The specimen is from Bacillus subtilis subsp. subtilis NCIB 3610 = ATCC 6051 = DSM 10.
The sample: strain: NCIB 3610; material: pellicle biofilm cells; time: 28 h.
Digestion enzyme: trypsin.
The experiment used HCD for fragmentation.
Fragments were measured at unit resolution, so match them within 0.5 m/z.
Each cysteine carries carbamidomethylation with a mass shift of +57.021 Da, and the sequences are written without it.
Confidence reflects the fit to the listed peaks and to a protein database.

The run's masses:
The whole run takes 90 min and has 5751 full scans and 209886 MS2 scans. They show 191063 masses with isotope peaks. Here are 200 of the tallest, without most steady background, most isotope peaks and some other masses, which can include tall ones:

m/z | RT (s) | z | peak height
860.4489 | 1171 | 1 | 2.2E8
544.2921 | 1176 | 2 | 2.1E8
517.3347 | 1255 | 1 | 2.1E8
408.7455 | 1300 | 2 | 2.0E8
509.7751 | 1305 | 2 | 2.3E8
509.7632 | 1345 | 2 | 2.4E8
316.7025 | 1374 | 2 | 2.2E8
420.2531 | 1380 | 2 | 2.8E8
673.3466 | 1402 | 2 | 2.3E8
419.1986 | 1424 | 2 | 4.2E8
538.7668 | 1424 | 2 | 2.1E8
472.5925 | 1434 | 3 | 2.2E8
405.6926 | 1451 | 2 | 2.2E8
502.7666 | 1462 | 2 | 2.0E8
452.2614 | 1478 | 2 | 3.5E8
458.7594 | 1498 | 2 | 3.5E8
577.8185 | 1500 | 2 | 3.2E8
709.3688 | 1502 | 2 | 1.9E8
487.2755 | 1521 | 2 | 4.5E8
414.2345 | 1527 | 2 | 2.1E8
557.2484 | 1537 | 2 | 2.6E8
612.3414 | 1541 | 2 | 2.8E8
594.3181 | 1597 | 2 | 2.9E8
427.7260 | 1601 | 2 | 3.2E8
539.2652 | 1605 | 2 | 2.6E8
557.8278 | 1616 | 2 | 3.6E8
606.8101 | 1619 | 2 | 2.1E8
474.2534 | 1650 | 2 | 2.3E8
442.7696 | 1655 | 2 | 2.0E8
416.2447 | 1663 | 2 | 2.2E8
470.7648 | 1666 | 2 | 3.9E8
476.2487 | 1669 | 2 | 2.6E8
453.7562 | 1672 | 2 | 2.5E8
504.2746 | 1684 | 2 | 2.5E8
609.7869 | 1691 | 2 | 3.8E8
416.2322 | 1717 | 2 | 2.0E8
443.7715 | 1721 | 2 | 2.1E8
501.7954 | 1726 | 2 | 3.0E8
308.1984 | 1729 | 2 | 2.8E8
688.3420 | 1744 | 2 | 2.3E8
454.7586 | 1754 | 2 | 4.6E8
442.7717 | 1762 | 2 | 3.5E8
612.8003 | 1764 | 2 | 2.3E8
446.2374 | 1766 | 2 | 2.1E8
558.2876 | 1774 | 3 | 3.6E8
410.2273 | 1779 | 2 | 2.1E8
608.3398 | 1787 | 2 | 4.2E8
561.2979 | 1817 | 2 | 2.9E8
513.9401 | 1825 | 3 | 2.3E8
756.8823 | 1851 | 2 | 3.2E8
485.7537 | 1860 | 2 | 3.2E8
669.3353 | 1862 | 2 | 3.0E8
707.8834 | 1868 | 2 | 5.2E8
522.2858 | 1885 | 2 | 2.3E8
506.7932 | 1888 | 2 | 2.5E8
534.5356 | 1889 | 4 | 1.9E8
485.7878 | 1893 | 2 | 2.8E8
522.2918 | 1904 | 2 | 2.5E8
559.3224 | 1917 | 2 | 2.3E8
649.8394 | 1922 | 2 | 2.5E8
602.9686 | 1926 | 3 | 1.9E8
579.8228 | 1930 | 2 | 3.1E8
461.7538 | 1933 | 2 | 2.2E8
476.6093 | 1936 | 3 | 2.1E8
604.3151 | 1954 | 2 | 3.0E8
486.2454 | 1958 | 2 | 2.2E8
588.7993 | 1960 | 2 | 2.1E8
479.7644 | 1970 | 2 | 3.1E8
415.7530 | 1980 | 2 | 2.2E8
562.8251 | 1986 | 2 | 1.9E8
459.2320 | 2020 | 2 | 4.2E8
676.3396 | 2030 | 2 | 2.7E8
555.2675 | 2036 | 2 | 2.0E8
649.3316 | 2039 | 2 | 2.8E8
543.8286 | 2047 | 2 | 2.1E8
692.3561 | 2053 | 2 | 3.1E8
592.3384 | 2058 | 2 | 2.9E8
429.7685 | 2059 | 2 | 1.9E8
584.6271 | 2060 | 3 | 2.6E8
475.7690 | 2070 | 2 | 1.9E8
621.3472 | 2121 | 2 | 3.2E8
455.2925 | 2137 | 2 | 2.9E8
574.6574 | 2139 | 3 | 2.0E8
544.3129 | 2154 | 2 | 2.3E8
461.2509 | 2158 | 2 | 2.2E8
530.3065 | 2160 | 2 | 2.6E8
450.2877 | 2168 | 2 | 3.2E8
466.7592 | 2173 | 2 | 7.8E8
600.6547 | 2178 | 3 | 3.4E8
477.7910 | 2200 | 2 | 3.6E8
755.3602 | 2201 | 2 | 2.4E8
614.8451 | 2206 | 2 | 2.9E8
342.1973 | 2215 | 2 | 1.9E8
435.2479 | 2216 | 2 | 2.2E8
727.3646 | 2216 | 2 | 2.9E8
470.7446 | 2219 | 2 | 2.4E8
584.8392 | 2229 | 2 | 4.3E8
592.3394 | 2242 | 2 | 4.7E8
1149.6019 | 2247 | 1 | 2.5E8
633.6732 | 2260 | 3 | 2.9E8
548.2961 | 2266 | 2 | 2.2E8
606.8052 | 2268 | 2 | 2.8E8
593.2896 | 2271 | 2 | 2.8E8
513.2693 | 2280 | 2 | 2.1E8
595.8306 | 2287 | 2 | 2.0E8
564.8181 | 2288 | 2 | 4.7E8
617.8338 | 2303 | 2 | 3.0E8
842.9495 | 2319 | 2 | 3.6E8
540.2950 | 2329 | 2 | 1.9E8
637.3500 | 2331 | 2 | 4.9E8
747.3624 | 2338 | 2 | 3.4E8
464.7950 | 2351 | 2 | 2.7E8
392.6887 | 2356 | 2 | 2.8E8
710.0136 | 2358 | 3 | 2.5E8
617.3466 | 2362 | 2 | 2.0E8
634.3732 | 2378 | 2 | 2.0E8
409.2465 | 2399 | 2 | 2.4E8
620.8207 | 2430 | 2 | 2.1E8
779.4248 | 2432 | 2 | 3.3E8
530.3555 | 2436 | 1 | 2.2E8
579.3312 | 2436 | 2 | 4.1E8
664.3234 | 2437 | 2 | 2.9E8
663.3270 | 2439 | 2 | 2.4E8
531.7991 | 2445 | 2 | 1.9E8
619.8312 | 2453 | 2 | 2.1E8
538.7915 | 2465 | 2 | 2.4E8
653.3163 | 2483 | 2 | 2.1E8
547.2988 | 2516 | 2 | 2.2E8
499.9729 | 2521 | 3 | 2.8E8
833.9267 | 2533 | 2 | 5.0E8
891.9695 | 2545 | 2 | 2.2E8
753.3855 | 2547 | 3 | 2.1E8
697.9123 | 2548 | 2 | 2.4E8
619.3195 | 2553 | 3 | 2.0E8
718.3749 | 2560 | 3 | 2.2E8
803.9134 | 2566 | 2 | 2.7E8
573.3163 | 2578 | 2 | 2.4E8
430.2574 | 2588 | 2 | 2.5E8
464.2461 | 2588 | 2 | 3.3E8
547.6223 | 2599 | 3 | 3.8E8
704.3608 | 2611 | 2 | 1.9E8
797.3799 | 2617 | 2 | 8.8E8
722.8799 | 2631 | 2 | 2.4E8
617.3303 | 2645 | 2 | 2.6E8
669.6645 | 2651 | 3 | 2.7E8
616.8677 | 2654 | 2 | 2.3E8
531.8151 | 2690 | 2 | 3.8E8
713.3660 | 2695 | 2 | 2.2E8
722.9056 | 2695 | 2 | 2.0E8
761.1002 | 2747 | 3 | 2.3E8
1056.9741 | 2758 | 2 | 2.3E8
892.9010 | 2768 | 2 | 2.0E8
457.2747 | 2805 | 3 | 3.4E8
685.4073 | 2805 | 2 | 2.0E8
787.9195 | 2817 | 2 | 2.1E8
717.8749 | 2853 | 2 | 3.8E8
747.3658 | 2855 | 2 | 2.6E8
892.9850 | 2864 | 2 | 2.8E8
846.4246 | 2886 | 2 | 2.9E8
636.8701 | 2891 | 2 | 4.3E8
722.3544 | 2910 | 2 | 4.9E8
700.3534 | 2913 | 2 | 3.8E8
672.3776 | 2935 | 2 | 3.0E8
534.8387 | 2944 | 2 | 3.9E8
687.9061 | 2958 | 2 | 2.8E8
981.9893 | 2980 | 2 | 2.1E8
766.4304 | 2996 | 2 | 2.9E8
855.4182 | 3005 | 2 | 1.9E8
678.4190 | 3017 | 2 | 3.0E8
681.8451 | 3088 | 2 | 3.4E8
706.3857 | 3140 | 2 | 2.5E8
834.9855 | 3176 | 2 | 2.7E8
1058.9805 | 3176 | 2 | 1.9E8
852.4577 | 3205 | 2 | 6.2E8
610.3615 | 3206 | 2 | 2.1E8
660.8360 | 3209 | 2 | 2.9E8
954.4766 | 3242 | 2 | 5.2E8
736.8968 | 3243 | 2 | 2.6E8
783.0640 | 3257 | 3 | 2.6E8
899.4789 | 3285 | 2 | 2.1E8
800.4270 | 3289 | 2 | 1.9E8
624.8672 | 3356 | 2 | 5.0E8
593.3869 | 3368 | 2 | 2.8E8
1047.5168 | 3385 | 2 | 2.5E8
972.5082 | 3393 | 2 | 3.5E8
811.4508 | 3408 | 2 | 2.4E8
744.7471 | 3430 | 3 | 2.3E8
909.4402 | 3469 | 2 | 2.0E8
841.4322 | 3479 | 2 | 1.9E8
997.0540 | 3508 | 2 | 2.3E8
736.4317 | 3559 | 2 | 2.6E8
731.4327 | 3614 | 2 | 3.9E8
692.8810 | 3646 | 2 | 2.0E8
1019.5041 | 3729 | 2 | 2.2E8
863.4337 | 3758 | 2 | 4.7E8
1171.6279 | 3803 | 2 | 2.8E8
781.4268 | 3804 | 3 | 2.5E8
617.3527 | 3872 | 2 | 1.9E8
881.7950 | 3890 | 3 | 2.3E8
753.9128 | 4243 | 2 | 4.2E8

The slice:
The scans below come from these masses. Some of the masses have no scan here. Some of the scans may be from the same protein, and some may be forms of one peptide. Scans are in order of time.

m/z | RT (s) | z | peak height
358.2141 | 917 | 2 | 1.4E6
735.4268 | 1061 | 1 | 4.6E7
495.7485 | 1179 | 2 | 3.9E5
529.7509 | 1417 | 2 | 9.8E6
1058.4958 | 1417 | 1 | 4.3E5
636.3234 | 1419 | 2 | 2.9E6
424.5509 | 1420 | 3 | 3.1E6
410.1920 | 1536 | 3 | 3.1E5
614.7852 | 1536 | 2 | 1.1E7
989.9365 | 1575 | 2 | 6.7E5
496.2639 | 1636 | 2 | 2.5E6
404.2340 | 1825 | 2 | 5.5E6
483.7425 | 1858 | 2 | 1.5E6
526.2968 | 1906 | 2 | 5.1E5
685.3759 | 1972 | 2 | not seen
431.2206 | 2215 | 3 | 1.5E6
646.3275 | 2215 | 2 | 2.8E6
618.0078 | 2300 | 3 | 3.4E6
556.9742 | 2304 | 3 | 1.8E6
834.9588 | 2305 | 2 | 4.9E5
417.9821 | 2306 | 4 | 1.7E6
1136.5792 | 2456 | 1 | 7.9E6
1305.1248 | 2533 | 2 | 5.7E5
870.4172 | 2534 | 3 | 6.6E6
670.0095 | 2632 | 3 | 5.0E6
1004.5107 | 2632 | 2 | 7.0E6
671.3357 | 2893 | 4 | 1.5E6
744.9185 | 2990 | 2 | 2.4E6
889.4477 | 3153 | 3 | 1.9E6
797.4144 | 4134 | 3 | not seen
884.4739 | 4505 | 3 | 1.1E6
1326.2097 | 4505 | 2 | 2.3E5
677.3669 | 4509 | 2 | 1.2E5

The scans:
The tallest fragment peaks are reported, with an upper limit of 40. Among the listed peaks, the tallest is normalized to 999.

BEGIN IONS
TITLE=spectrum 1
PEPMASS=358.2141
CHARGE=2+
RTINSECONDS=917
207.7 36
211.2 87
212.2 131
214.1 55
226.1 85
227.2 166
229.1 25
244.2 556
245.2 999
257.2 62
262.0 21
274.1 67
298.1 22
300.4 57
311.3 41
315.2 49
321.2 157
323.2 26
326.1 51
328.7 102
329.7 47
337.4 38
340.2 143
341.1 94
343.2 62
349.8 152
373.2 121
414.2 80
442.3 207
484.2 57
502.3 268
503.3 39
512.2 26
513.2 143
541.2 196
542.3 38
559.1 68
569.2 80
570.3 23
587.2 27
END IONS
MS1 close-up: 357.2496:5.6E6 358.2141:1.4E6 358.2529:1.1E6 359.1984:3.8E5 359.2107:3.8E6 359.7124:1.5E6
Interpreted peaks: no assignments
Sequence: unassigned

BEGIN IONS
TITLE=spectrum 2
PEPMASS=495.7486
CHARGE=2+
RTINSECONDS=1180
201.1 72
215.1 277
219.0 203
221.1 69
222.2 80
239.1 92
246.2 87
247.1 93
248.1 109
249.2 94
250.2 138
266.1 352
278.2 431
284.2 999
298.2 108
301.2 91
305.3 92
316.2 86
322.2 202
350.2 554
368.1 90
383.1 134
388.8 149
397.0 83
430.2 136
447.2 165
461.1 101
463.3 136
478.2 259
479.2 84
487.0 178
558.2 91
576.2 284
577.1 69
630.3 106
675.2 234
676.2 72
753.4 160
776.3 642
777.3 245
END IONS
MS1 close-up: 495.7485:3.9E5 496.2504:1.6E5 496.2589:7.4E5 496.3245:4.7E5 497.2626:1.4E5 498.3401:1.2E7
Interpreted peaks: 284.2 = y(2) | 447.2 = y(3) | 576.2 = y(4) | 675.2 = y(5) | 776.3 = y(6) | 388.8 = y(6)^2 | 215.1 = b(2) | 316.2 = b(3) | 266.1 = y(2)-H2O | 430.2 = y(3)-NH3 | 558.2 = y(4)-H2O | 298.2 = b(3)-H2O | 487.0 = precursor-H2O^2 | 577.1 = y(4) M+1 | 676.2 = y(5) M+1 | 777.3 = y(6) M+1
Sequence: DVTVEYHK (prob. 99%)
Source protein: Uncharacterized HTH-type transcriptional regulator YcbG (ycbG, P42239)

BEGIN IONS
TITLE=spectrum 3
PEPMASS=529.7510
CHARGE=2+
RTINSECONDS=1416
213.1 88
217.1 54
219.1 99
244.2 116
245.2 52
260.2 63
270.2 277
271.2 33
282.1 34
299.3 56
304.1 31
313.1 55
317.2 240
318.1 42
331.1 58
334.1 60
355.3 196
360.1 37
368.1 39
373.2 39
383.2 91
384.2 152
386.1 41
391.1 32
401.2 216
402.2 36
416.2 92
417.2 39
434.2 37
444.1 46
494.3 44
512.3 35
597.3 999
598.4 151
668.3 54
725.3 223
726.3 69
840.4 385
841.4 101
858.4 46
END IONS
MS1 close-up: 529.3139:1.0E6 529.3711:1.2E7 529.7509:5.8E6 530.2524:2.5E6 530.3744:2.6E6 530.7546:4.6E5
Interpreted peaks: 304.1 = y(2) | 401.2 = y(3) | 597.3 = y(5) | 299.3 = y(5)^2 | 668.3 = y(6) | 725.3 = y(7) | 840.4 = y(8) | 219.1 = b(2) | 334.1 = b(3) | 391.1 = b(4) | 383.2 = y(3)-H2O | 384.2 = y(3)-NH3 | 373.2 = b(4)-H2O | 444.1 = b(5)-H2O | 434.2 = a(5) | 402.2 = y(3) M+1 | 598.4 = y(5) M+1 | 726.3 = y(7) M+1 | 841.4 = y(8) M+1
Sequence: SMDGAPVPER (prob. 99%)
Source protein: 8-amino-7-oxononanoate synthase 2 (bioF, P53556)

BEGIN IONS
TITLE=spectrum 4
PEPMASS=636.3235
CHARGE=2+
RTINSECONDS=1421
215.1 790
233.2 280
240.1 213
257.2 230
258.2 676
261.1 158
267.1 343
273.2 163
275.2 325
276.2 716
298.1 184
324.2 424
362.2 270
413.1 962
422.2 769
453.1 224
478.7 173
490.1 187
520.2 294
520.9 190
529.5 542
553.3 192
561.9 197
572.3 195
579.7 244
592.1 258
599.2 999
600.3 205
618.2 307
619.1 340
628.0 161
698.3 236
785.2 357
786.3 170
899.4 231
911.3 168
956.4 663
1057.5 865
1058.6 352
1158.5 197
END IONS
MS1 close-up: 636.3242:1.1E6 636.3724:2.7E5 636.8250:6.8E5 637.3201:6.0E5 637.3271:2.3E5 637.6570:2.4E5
Interpreted peaks: 276.2 = y(2) | 413.1 = y(3) | 599.2 = y(4) | 698.3 = y(5) | 785.2 = y(6) | 899.4 = y(7) | 956.4 = y(8) | 478.7 = y(8)^2 | 1057.5 = y(9) | 529.5 = y(9)^2 | 1158.5 = y(10) | 579.7 = y(10)^2 | 215.1 = b(2) | 520.2 = y(9)-H2O^2 | 298.1 = b(3)-H2O | 600.3 = y(4) M+1 | 786.3 = y(6) M+1 | 1058.6 = y(9) M+1
Sequence: LTTGNSVWHEK (prob. 99%)
Source protein: 8-amino-7-oxononanoate synthase 2 (bioF, P53556)

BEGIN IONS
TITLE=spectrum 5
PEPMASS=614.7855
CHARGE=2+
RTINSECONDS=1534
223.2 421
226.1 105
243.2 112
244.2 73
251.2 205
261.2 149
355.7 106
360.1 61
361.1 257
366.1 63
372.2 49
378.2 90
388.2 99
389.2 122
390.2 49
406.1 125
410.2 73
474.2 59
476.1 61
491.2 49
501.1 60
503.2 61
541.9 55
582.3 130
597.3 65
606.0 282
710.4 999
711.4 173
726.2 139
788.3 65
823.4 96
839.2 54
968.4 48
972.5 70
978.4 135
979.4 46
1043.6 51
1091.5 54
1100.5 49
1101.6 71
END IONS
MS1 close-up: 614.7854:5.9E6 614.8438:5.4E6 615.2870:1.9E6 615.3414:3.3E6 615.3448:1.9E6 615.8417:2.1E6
Interpreted peaks: 261.2 = y(2) | 503.2 = y(4) | 978.4 = y(8) | 1091.5 = y(9) | 251.2 = b(2) | 366.1 = b(3) | 726.2 = b(6) | 839.2 = b(7) | 968.4 = b(8) | 243.2 = y(2)-H2O | 372.2 = y(3)-H2O | 223.2 = a(2) | 606.0 = precursor-H2O^2 | 979.4 = y(8) M+1
Sequence: HIDMNDLENK (prob. 99%)
Source protein: 8-amino-7-oxononanoate synthase 2 (bioF, P53556)

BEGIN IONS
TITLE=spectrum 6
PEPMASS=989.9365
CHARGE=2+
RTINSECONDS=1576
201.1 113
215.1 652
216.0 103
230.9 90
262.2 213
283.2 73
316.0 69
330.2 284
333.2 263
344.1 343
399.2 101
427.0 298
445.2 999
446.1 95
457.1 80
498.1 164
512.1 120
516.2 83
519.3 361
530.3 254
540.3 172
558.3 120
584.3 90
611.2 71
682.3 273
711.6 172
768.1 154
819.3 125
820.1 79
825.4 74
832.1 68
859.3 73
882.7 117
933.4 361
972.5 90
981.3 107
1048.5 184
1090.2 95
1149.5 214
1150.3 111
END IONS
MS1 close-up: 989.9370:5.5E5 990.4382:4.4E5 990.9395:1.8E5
Interpreted peaks: 262.2 = y(2) | 333.2 = y(3) | 519.3 = y(5) | 682.3 = y(6) | 819.3 = y(7) | 933.4 = y(8) | 1048.5 = y(9) | 1149.5 = y(10) | 711.6 = y(13)^2 | 768.1 = y(14)^2 | 825.4 = y(15)^2 | 215.1 = b(2) | 330.2 = b(3) | 445.2 = b(4) | 558.3 = b(5) | 859.3 = b(16)^2 | 316.0 = y(3)-NH3 | 540.3 = b(5)-H2O | 611.2 = b(6)-H2O | 530.3 = a(5) | 446.1 = b(4) M+1 | 1150.3 = y(10) M+1
Sequence: TIDDIANSTDNHYGEADK (prob. 99%)
Source protein: Uncharacterized HTH-type transcriptional regulator YcbG (ycbG, P42239)

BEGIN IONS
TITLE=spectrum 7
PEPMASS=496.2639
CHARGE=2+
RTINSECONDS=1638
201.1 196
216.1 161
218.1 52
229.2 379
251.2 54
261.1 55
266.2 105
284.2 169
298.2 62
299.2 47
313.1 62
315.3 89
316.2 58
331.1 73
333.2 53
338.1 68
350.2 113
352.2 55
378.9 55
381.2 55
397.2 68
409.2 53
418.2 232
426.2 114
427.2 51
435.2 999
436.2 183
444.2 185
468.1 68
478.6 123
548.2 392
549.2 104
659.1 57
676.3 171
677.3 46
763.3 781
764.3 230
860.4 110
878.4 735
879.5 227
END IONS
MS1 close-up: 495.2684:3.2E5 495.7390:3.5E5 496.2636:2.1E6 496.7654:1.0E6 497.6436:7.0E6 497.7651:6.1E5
Interpreted peaks: 338.1 = y(2) | 435.2 = y(3) | 548.2 = y(4) | 676.3 = y(5) | 763.3 = y(6) | 878.4 = y(7) | 229.2 = b(2) | 444.2 = b(4) | 418.2 = y(3)-NH3 | 860.4 = y(7)-H2O | 298.2 = b(3)-H2O | 426.2 = b(4)-H2O | 201.1 = a(2) | 436.2 = y(3) M+1 | 549.2 = y(4) M+1 | 677.3 = y(5) M+1 | 764.3 = y(6) M+1 | 879.5 = y(7) M+1
Sequence: IDSQIPYR (prob. 99%)
Source protein: Uncharacterized HTH-type transcriptional regulator YcbG (ycbG, P42239)

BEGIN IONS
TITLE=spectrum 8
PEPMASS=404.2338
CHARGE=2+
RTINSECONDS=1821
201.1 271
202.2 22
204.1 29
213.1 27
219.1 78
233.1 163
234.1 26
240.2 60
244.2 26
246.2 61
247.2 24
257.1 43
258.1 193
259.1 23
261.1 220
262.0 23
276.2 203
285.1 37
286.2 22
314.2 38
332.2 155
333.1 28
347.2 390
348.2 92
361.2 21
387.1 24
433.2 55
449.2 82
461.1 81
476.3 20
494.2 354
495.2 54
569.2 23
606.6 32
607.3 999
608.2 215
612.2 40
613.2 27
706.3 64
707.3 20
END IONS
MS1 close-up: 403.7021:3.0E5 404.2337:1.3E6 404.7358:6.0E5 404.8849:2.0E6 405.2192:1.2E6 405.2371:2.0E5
Interpreted peaks: 276.2 = y(2) | 347.2 = y(3) | 494.2 = y(4) | 607.3 = y(5) | 201.1 = b(2) | 314.2 = b(3) | 461.1 = b(4) | 258.1 = y(2)-H2O | 476.3 = y(4)-H2O | 433.2 = a(4) | 495.2 = y(4) M+1 | 608.2 = y(5) M+1
Sequence: TVLFAEK (prob. 50%); alternatively TVIFAEK (prob. 50%)
I/L variants: identical fragment masses.
Source protein: 8-amino-7-oxononanoate synthase 2 (bioF, P53556)

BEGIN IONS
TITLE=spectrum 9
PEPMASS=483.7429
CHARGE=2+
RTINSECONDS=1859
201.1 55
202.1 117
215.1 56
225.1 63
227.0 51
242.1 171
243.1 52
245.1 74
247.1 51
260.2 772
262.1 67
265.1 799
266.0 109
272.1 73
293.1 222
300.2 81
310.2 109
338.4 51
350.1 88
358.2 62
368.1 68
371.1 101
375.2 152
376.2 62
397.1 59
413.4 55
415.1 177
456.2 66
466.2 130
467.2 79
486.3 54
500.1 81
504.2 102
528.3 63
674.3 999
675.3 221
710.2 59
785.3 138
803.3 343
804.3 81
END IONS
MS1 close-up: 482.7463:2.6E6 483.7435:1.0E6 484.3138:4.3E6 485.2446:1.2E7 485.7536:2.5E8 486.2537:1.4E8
Interpreted peaks: 260.2 = y(2) | 375.2 = y(3) | 504.2 = y(4) | 674.3 = y(6) | 803.3 = y(7) | 293.1 = b(2) | 350.1 = b(3) | 242.1 = y(2)-H2O | 358.2 = y(3)-NH3 | 486.3 = y(4)-H2O | 300.2 = y(5)-H2O^2 | 785.3 = y(7)-H2O | 265.1 = a(2) | 675.3 = y(6) M+1 | 804.3 = y(7) M+1
Sequence: YEGLEDLK (prob. 99%)
Source protein: Uncharacterized HTH-type transcriptional regulator YcbG (ycbG, P42239)

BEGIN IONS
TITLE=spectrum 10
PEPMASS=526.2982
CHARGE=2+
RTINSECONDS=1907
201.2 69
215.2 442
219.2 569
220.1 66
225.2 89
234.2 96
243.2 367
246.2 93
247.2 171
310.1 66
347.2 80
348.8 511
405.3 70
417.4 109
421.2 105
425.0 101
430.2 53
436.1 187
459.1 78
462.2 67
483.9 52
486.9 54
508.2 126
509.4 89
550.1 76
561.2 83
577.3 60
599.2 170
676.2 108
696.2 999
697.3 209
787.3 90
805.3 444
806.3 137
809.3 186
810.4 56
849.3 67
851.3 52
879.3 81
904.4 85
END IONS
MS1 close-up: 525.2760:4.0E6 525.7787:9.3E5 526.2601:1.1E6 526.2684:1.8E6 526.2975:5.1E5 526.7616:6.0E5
Interpreted peaks: 246.2 = y(2) | 508.2 = y(4) | 696.2 = y(6) | 348.8 = y(6)^2 | 225.2 = b(2)-NH3 | 459.1 = a(4) | 697.3 = y(6) M+1
Sequence: LKNMGYVVK (prob. 80%); alternatively another sequence or form (prob. 20%)
Source protein: 8-amino-7-oxononanoate synthase 2 (bioF, P53556), if the peptide is right

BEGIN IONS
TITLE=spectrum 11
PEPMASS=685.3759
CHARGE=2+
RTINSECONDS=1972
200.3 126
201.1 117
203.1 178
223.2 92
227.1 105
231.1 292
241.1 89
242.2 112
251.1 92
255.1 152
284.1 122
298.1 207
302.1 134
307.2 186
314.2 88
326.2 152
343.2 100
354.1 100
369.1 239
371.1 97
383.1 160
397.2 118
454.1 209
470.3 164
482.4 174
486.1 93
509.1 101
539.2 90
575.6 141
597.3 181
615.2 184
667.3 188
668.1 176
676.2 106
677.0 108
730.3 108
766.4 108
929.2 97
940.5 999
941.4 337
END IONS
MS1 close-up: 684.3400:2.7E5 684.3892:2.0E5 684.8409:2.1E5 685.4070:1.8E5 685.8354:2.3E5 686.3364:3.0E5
Interpreted peaks: no assignments
Sequence: none found

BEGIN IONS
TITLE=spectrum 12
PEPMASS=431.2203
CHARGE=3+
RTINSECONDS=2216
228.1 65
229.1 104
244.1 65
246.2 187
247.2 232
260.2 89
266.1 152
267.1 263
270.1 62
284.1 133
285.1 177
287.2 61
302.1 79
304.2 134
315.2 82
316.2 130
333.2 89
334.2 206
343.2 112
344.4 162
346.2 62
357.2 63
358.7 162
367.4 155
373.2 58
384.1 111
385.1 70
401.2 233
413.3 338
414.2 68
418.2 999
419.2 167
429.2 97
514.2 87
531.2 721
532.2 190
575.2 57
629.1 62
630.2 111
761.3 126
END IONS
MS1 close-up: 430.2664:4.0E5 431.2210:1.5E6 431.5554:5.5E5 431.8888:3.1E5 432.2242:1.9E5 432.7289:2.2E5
Interpreted peaks: 304.2 = y(2) | 418.2 = y(3) | 531.2 = y(4) | 266.1 = y(4)^2 | 260.2 = b(2) | 373.2 = b(3) | 575.2 = b(5) | 761.3 = b(6) | 287.2 = y(2)-NH3 | 401.2 = y(3)-NH3 | 419.2 = y(3) M+1 | 532.2 = y(4) M+1
Sequence: MKIDSWLNER (prob. 99%)
Source protein: 8-amino-7-oxononanoate synthase 2 (bioF, P53556)

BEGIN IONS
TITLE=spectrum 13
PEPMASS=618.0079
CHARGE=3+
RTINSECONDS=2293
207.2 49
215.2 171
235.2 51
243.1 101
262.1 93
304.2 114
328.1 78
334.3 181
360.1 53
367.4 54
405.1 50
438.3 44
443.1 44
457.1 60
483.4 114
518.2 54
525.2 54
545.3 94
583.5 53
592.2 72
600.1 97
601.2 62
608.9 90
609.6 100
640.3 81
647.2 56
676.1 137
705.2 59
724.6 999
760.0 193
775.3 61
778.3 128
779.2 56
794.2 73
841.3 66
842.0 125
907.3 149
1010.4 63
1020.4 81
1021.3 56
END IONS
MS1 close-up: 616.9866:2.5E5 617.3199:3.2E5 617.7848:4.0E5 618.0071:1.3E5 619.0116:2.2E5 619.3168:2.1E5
Interpreted peaks: 262.1 = y(2) | 545.3 = y(5) | 457.1 = y(9)^2 | 1010.4 = y(10) | 640.3 = y(12)^2 | 676.1 = y(13)^2 | 724.6 = y(14)^2 | 483.4 = y(14)^3 | 760.0 = y(15)^2 | 841.3 = y(16)^2 | 334.3 = b(3) | 405.1 = b(4)
Sequence: GIYAPAIRPPTVAPGESR (prob. 99%)
Source protein: 8-amino-7-oxononanoate synthase 2 (bioF, P53556)

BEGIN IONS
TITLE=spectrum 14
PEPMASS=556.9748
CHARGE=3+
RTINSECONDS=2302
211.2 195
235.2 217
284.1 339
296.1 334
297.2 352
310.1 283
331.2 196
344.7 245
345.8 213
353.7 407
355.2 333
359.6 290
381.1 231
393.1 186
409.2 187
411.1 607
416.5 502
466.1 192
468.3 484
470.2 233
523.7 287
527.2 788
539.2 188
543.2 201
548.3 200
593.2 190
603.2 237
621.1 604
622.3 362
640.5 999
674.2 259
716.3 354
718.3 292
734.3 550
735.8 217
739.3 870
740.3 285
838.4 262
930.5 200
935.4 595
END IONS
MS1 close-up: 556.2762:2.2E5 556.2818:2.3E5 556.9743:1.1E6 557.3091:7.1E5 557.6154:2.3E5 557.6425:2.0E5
Interpreted peaks: 284.1 = y(2) | 355.2 = y(3) | 470.2 = y(4) | 527.2 = y(5) | 739.3 = y(7) | 838.4 = y(8) | 935.4 = y(9) | 468.3 = y(9)^2 | 310.1 = b(3) | 411.1 = b(4) | 621.1 = b(6) | 734.3 = b(7) | 416.5 = b(8)^2 | 930.5 = b(9) | 466.1 = b(9)^2 | 393.1 = b(4)-H2O | 603.2 = b(6)-H2O | 716.3 = b(7)-H2O | 593.2 = a(6) | 740.3 = y(7) M+1
Sequence: GDHTPIIPVVIGDAHK (prob. 99%)
Source protein: 8-amino-7-oxononanoate synthase 2 (bioF, P53556)

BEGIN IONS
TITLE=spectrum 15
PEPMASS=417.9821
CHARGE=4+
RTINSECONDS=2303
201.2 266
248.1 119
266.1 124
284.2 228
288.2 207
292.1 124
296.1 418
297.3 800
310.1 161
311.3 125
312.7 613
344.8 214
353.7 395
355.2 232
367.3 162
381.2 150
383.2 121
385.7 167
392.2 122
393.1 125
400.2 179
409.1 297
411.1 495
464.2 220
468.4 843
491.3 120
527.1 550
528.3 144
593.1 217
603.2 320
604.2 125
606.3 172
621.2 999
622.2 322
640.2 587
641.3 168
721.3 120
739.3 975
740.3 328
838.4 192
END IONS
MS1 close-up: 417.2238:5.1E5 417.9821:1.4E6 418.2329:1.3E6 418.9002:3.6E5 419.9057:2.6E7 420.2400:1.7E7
The same neutral mass as scan 14, in a different charge state and at about the same time. The peaks in common include that scan's b(4), b(6), y(2), y(3), y(5), y(7), y(8) and y(9)^2.
Interpreted peaks: 284.2 = y(2) | 355.2 = y(3) | 527.1 = y(5) | 640.2 = y(6) | 739.3 = y(7) | 838.4 = y(8) | 468.4 = y(9)^2 | 312.7 = y(9)^3 | 310.1 = b(3) | 411.1 = b(4) | 621.2 = b(6) | 266.1 = y(2)-H2O | 721.3 = y(7)-H2O | 292.1 = b(3)-H2O | 393.1 = b(4)-H2O | 603.2 = b(6)-H2O | 528.3 = y(5) M+1 | 604.2 = b(6)-H2O M+1 | 622.2 = b(6) M+1 | 641.3 = y(6) M+1 | 740.3 = y(7) M+1
Sequence: GDHTPIIPVVIGDAHK (prob. 99%)
Source protein: 8-amino-7-oxononanoate synthase 2 (bioF, P53556)

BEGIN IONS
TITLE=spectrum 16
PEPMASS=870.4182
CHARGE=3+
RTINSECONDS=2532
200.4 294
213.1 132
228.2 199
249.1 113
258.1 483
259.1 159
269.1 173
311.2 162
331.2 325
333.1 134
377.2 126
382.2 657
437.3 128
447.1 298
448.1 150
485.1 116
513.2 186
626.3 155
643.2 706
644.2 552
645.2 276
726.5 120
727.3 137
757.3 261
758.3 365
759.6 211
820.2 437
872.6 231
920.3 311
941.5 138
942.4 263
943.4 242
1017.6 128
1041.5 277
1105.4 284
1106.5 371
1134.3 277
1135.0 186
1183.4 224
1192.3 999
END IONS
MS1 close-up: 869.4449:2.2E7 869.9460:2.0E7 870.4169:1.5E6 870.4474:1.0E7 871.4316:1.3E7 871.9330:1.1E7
Interpreted peaks: 331.2 = y(2) | 727.3 = y(13)^2 | 485.1 = y(13)^3 | 820.2 = y(14)^2 | 920.3 = y(16)^2 | 1041.5 = y(18)^2 | 1105.4 = y(19)^2 | 1134.3 = y(20)^2 | 228.2 = b(2) | 643.2 = b(6) | 872.6 = b(8) | 382.2 = b(4)-H2O | 626.3 = b(6)-NH3
Sequence: NIDGENQTVWSSNNYLGLASDRR (prob. 90%)
Source protein: 8-amino-7-oxononanoate synthase 2 (bioF, P53556)

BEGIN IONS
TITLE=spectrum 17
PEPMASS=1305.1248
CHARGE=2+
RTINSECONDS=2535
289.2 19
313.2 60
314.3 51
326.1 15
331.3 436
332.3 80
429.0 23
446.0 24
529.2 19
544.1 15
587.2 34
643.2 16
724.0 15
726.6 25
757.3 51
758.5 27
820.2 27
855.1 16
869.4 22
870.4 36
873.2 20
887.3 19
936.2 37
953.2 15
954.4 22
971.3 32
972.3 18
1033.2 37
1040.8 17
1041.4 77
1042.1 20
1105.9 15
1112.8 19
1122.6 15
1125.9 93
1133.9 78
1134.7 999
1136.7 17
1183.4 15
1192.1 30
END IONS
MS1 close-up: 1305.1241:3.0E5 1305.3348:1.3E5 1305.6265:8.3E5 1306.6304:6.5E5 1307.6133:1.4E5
Interpreted peaks: 331.3 = y(2) | 446.0 = y(3) | 1133.9 = y(20)^2 | 971.3 = b(9) | 313.2 = y(2)-H2O | 429.0 = y(3)-NH3 | 587.2 = y(5)-NH3 | 757.3 = y(7)-NH3 | 870.4 = y(8)-NH3 | 1125.9 = y(20)-NH3^2 | 954.4 = b(9)-NH3 | 758.5 = y(7)-NH3 M+1 | 972.3 = b(9) M+1
Sequence: NIDGENQTVWSSNNYLGLASDRR (prob. 90%)
Source protein: 8-amino-7-oxononanoate synthase 2 (bioF, P53556)

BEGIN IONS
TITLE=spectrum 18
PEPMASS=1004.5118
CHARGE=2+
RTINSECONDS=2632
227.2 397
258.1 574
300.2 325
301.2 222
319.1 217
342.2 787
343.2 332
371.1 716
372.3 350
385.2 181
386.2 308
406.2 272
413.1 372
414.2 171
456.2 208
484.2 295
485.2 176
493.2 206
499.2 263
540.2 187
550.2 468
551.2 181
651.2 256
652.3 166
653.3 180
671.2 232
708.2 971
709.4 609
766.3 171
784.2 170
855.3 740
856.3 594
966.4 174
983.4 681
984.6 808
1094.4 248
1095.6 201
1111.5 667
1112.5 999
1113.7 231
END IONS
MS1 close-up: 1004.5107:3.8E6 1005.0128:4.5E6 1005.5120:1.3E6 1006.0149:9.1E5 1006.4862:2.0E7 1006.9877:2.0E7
Interpreted peaks: 319.1 = y(3) | 406.2 = y(4) | 493.2 = y(5) | 550.2 = y(6) | 651.2 = y(7) | 708.2 = y(8) | 855.3 = y(9) | 983.4 = y(10) | 1111.5 = y(11) | 227.2 = b(2) | 342.2 = b(3) | 413.1 = b(4) | 484.2 = b(5) | 784.2 = b(8) | 966.4 = y(10)-NH3 | 1094.4 = y(11)-NH3 | 766.3 = b(8)-H2O | 385.2 = a(4) | 456.2 = a(5) | 551.2 = y(6) M+1
Sequence: LIDAAQTALQQFGTGSSGSR (prob. 99%)
Source protein: 8-amino-7-oxononanoate synthase 2 (bioF, P53556)

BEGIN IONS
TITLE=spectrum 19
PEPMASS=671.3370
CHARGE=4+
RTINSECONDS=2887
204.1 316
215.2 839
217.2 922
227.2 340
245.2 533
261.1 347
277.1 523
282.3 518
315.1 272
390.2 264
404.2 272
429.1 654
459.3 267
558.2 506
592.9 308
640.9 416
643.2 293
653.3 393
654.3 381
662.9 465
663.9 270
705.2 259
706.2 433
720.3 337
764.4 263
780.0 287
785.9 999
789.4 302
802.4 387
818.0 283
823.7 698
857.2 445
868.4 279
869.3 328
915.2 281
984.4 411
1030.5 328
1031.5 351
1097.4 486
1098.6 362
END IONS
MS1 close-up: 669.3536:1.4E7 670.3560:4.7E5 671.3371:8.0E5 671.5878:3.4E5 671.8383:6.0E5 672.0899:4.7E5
Interpreted peaks: 204.1 = y(2) | 404.2 = y(4) | 789.4 = y(7) | 459.3 = y(8)^2 | 1030.5 = y(9) | 640.9 = y(11)^2 | 785.9 = y(21)^3 | 823.7 = y(22)^3 | 857.2 = y(23)^3 | 215.2 = b(2) | 429.1 = b(4) | 780.0 = y(21)-H2O^3 or y(21)-NH3^3
Sequence: ITITSDHSM(ox)GDIDHLLQTFHSIGK (prob. 90%)
Source protein: 8-amino-7-oxononanoate synthase 2 (bioF, P53556)

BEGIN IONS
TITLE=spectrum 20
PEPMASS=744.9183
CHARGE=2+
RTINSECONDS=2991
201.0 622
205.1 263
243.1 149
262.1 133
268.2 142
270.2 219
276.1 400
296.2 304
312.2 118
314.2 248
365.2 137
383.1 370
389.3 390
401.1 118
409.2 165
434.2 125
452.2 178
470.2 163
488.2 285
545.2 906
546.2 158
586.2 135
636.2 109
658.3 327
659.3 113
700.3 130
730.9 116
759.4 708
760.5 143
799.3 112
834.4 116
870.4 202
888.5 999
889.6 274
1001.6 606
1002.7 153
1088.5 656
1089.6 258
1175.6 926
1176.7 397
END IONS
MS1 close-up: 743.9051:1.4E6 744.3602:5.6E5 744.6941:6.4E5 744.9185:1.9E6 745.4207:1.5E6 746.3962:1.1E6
Interpreted peaks: 276.1 = y(2) | 389.3 = y(3) | 545.2 = y(5) | 658.3 = y(6) | 759.4 = y(7) | 888.5 = y(8) | 1001.6 = y(9) | 1088.5 = y(10) | 1175.6 = y(11) | 201.0 = b(2) | 314.2 = b(3) | 401.1 = b(4) | 870.4 = y(8)-H2O | 383.1 = b(4)-H2O | 470.2 = b(5)-H2O | 488.2 = b(5) or y(4) | 546.2 = y(5) M+1 | 659.3 = y(6) M+1 | 760.5 = y(7) M+1 | 889.6 = y(8) M+1 | 1002.7 = y(9) M+1 | 1089.6 = y(10) M+1 | 1176.7 = y(11) M+1
Sequence: EALSSLETLGVITR (prob. 99%)
Source protein: Uncharacterized HTH-type transcriptional regulator YcbG (ycbG, P42239)

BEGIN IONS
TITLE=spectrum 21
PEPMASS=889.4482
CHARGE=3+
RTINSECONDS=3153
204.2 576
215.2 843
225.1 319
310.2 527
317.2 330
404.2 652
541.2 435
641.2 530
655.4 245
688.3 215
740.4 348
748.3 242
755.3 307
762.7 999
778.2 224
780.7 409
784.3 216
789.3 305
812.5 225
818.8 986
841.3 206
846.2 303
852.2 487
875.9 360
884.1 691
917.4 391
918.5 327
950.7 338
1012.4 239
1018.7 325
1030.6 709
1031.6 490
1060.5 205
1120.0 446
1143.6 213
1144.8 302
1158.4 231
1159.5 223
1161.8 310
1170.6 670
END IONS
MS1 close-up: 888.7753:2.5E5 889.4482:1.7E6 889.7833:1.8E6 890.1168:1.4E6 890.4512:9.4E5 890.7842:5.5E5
Compared with scan 19, the neutral mass is about 16.00 Da lighter. Shared peaks include that scan's b(2), y(2), y(4), y(7) and y(9). Moved by the same mass, divided by the ion's charge: scan 19's y(21)^3 to 780.7.
Interpreted peaks: 204.2 = y(2) | 317.2 = y(3) | 404.2 = y(4) | 541.2 = y(5) | 688.3 = y(6) | 789.3 = y(7) | 917.4 = y(8) | 1030.6 = y(9) | 1143.6 = y(10) | 812.5 = y(14)^2 | 841.3 = y(15)^2 | 1018.7 = y(18)^2 | 1120.0 = y(20)^2 | 780.7 = y(21)^3 | 215.2 = b(2) | 1158.4 = b(11) | 762.7 = b(14)^2 | 818.8 = b(15)^2 | 875.9 = b(16)^2 | 784.3 = b(21)^3 | 1012.4 = y(9)-H2O | 310.2 = b(3)-H2O | 778.2 = b(21)-H2O^3 | 755.3 = y(13)^2 or b(20)^3 | 1031.6 = y(9) M+1
Sequence: ITITSDHSMGDIDHLLQTFHSIGK (prob. 99%)
Source protein: 8-amino-7-oxononanoate synthase 2 (bioF, P53556)

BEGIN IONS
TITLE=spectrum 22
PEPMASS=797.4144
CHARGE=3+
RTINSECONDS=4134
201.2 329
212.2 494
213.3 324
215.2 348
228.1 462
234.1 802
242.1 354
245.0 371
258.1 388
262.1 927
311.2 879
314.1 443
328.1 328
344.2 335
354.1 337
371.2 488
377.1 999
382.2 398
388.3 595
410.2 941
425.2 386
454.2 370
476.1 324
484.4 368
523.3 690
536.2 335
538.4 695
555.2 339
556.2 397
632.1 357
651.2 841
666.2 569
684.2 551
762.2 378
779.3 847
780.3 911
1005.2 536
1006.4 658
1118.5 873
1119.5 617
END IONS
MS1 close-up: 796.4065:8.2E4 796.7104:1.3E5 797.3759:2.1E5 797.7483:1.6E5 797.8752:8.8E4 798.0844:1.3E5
Interpreted peaks: no assignments
Sequence: unidentified

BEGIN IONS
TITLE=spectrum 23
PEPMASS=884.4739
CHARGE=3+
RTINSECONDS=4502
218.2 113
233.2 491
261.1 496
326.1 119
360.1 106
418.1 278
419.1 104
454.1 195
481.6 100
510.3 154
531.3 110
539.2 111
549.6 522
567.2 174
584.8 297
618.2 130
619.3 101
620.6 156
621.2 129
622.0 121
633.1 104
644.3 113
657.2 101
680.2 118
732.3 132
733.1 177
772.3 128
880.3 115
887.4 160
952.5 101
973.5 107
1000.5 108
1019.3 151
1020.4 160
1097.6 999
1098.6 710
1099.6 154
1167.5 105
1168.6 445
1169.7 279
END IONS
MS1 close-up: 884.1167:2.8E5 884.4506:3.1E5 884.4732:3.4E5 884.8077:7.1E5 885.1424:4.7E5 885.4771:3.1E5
Interpreted peaks: 418.1 = y(4) | 531.3 = y(5) | 644.3 = y(6) | 772.3 = y(7) | 887.4 = y(8) | 1000.5 = y(9) | 1097.6 = y(10) | 1168.6 = y(11) | 584.8 = y(11)^2 | 261.1 = b(2) | 360.1 = b(3) | 732.3 = b(7) | 233.2 = a(2) | 549.6 = y(10)^2 or b(10)^2 | 419.1 = y(4) M+1 | 1098.6 = y(10) M+1 | 1169.7 = y(11) M+1
Sequence: FIVTDGVFSMDGTIAPLDQIISLAK (prob. 99%)
Source protein: 8-amino-7-oxononanoate synthase 2 (bioF, P53556)

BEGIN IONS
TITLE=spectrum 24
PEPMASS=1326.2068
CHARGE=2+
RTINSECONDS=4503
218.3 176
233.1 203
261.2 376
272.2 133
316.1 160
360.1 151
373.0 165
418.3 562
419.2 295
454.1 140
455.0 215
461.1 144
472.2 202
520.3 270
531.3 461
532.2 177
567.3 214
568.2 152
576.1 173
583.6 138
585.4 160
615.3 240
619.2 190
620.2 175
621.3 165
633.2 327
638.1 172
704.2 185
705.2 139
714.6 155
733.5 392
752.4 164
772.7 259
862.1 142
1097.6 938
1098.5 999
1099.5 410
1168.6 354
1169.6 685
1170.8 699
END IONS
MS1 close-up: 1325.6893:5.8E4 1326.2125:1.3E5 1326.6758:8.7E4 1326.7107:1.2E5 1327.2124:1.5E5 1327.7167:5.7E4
Same neutral mass as scan 23, in a different charge state and at about the same time. Shared peaks include scan 23's b(2), b(3), y(4), y(5), y(7) and y(11).
Interpreted peaks: 218.3 = y(2) | 418.3 = y(4) | 531.3 = y(5) | 772.7 = y(7) | 1168.6 = y(11) | 261.2 = b(2) | 360.1 = b(3) | 461.1 = b(4) | 576.1 = b(5) | 633.2 = b(6) | 615.3 = b(6)-H2O | 233.1 = a(2) | 1097.6 = b(10) or y(10) | 532.2 = y(5) M+1
Sequence: FIVTDGVFSMDGTIAPLDQIISLAK (prob. 90%)
Source protein: 8-amino-7-oxononanoate synthase 2 (bioF, P53556)

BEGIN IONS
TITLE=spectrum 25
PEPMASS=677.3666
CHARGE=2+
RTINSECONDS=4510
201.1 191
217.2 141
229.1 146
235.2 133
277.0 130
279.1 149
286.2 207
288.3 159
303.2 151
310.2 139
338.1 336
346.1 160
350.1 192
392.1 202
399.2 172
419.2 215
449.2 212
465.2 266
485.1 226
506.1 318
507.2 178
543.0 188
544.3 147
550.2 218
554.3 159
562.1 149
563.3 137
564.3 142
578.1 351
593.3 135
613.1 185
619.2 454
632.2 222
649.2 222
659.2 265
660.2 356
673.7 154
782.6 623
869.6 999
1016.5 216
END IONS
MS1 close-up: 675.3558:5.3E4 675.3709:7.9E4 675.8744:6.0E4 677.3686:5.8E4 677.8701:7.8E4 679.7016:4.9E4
Interpreted peaks: 288.3 = y(2) | 419.2 = y(3) | 506.1 = y(4) | 619.2 = y(5) | 782.6 = y(6) | 869.6 = y(7) | 1016.5 = y(8) | 338.1 = b(3) | 485.1 = b(4) | 554.3 = b(5)-H2O | 310.2 = a(3) or y(5)^2
Sequence: (pyro)-QLLFSYISMIR (prob. 99%)
Source protein: 8-amino-7-oxononanoate synthase 2 (bioF, P53556)

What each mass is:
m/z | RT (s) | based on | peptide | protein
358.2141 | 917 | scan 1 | unlabelled | -
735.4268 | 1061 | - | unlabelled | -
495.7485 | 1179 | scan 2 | DVTVEYHK | ycbG
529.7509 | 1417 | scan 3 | SMDGAPVPER | bioF
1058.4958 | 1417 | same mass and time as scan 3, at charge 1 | SMDGAPVPER | bioF
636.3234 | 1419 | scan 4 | LTTGNSVWHEK | bioF
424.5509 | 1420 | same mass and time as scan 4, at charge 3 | LTTGNSVWHEK | bioF
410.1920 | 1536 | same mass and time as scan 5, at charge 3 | HIDMNDLENK | bioF
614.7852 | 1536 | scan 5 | HIDMNDLENK | bioF
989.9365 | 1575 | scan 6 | TIDDIANSTDNHYGEADK | ycbG
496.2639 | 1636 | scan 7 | IDSQIPYR | ycbG
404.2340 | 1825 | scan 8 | TVLFAEK (I or L uncertain) | bioF
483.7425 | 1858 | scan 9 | YEGLEDLK | ycbG
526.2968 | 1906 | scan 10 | LKNMGYVVK (uncertain) | bioF, if the peptide is right
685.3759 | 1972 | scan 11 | unlabelled | -
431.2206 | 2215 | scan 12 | MKIDSWLNER | bioF
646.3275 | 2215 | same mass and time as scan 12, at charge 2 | MKIDSWLNER | bioF
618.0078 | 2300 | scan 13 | GIYAPAIRPPTVAPGESR | bioF
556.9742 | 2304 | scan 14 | GDHTPIIPVVIGDAHK | bioF
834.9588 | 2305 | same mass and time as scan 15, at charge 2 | GDHTPIIPVVIGDAHK | bioF
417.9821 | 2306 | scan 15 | GDHTPIIPVVIGDAHK | bioF
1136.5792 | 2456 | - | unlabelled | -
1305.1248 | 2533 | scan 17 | NIDGENQTVWSSNNYLGLASDRR | bioF
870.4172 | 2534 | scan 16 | NIDGENQTVWSSNNYLGLASDRR | bioF
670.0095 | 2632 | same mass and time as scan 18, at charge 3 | LIDAAQTALQQFGTGSSGSR | bioF
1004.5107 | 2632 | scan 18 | LIDAAQTALQQFGTGSSGSR | bioF
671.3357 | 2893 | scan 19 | ITITSDHSM(ox)GDIDHLLQTFHSIGK | bioF
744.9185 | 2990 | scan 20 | EALSSLETLGVITR | ycbG
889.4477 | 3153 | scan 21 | ITITSDHSMGDIDHLLQTFHSIGK | bioF
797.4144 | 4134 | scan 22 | unlabelled | -
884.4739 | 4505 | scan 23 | FIVTDGVFSMDGTIAPLDQIISLAK | bioF
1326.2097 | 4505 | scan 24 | FIVTDGVFSMDGTIAPLDQIISLAK | bioF
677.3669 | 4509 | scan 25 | (pyro)-QLLFSYISMIR | bioF

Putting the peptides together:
- Scans 2, 6, 7, 9 and 20: 5 peptides of Uncharacterized HTH-type transcriptional regulator YcbG (ycbG, P42239). These scans cover residues 2-9, 60-73, 134-151, 180-187 and 190-197 of its 233 residues.
- Scans 3, 4, 5, 8, 12, 13, 14, 15, 16, 17, 18, 19, 21, 23, 24 and 25: 12 peptides of 8-amino-7-oxononanoate synthase 2 (bioF, P53556). These scans cover residues 1-10, 25-88, 152-161, 172-196, 292-302, 314-336, 341-358 and 361-384 of its 389 residues. Scan 10 may belong here too.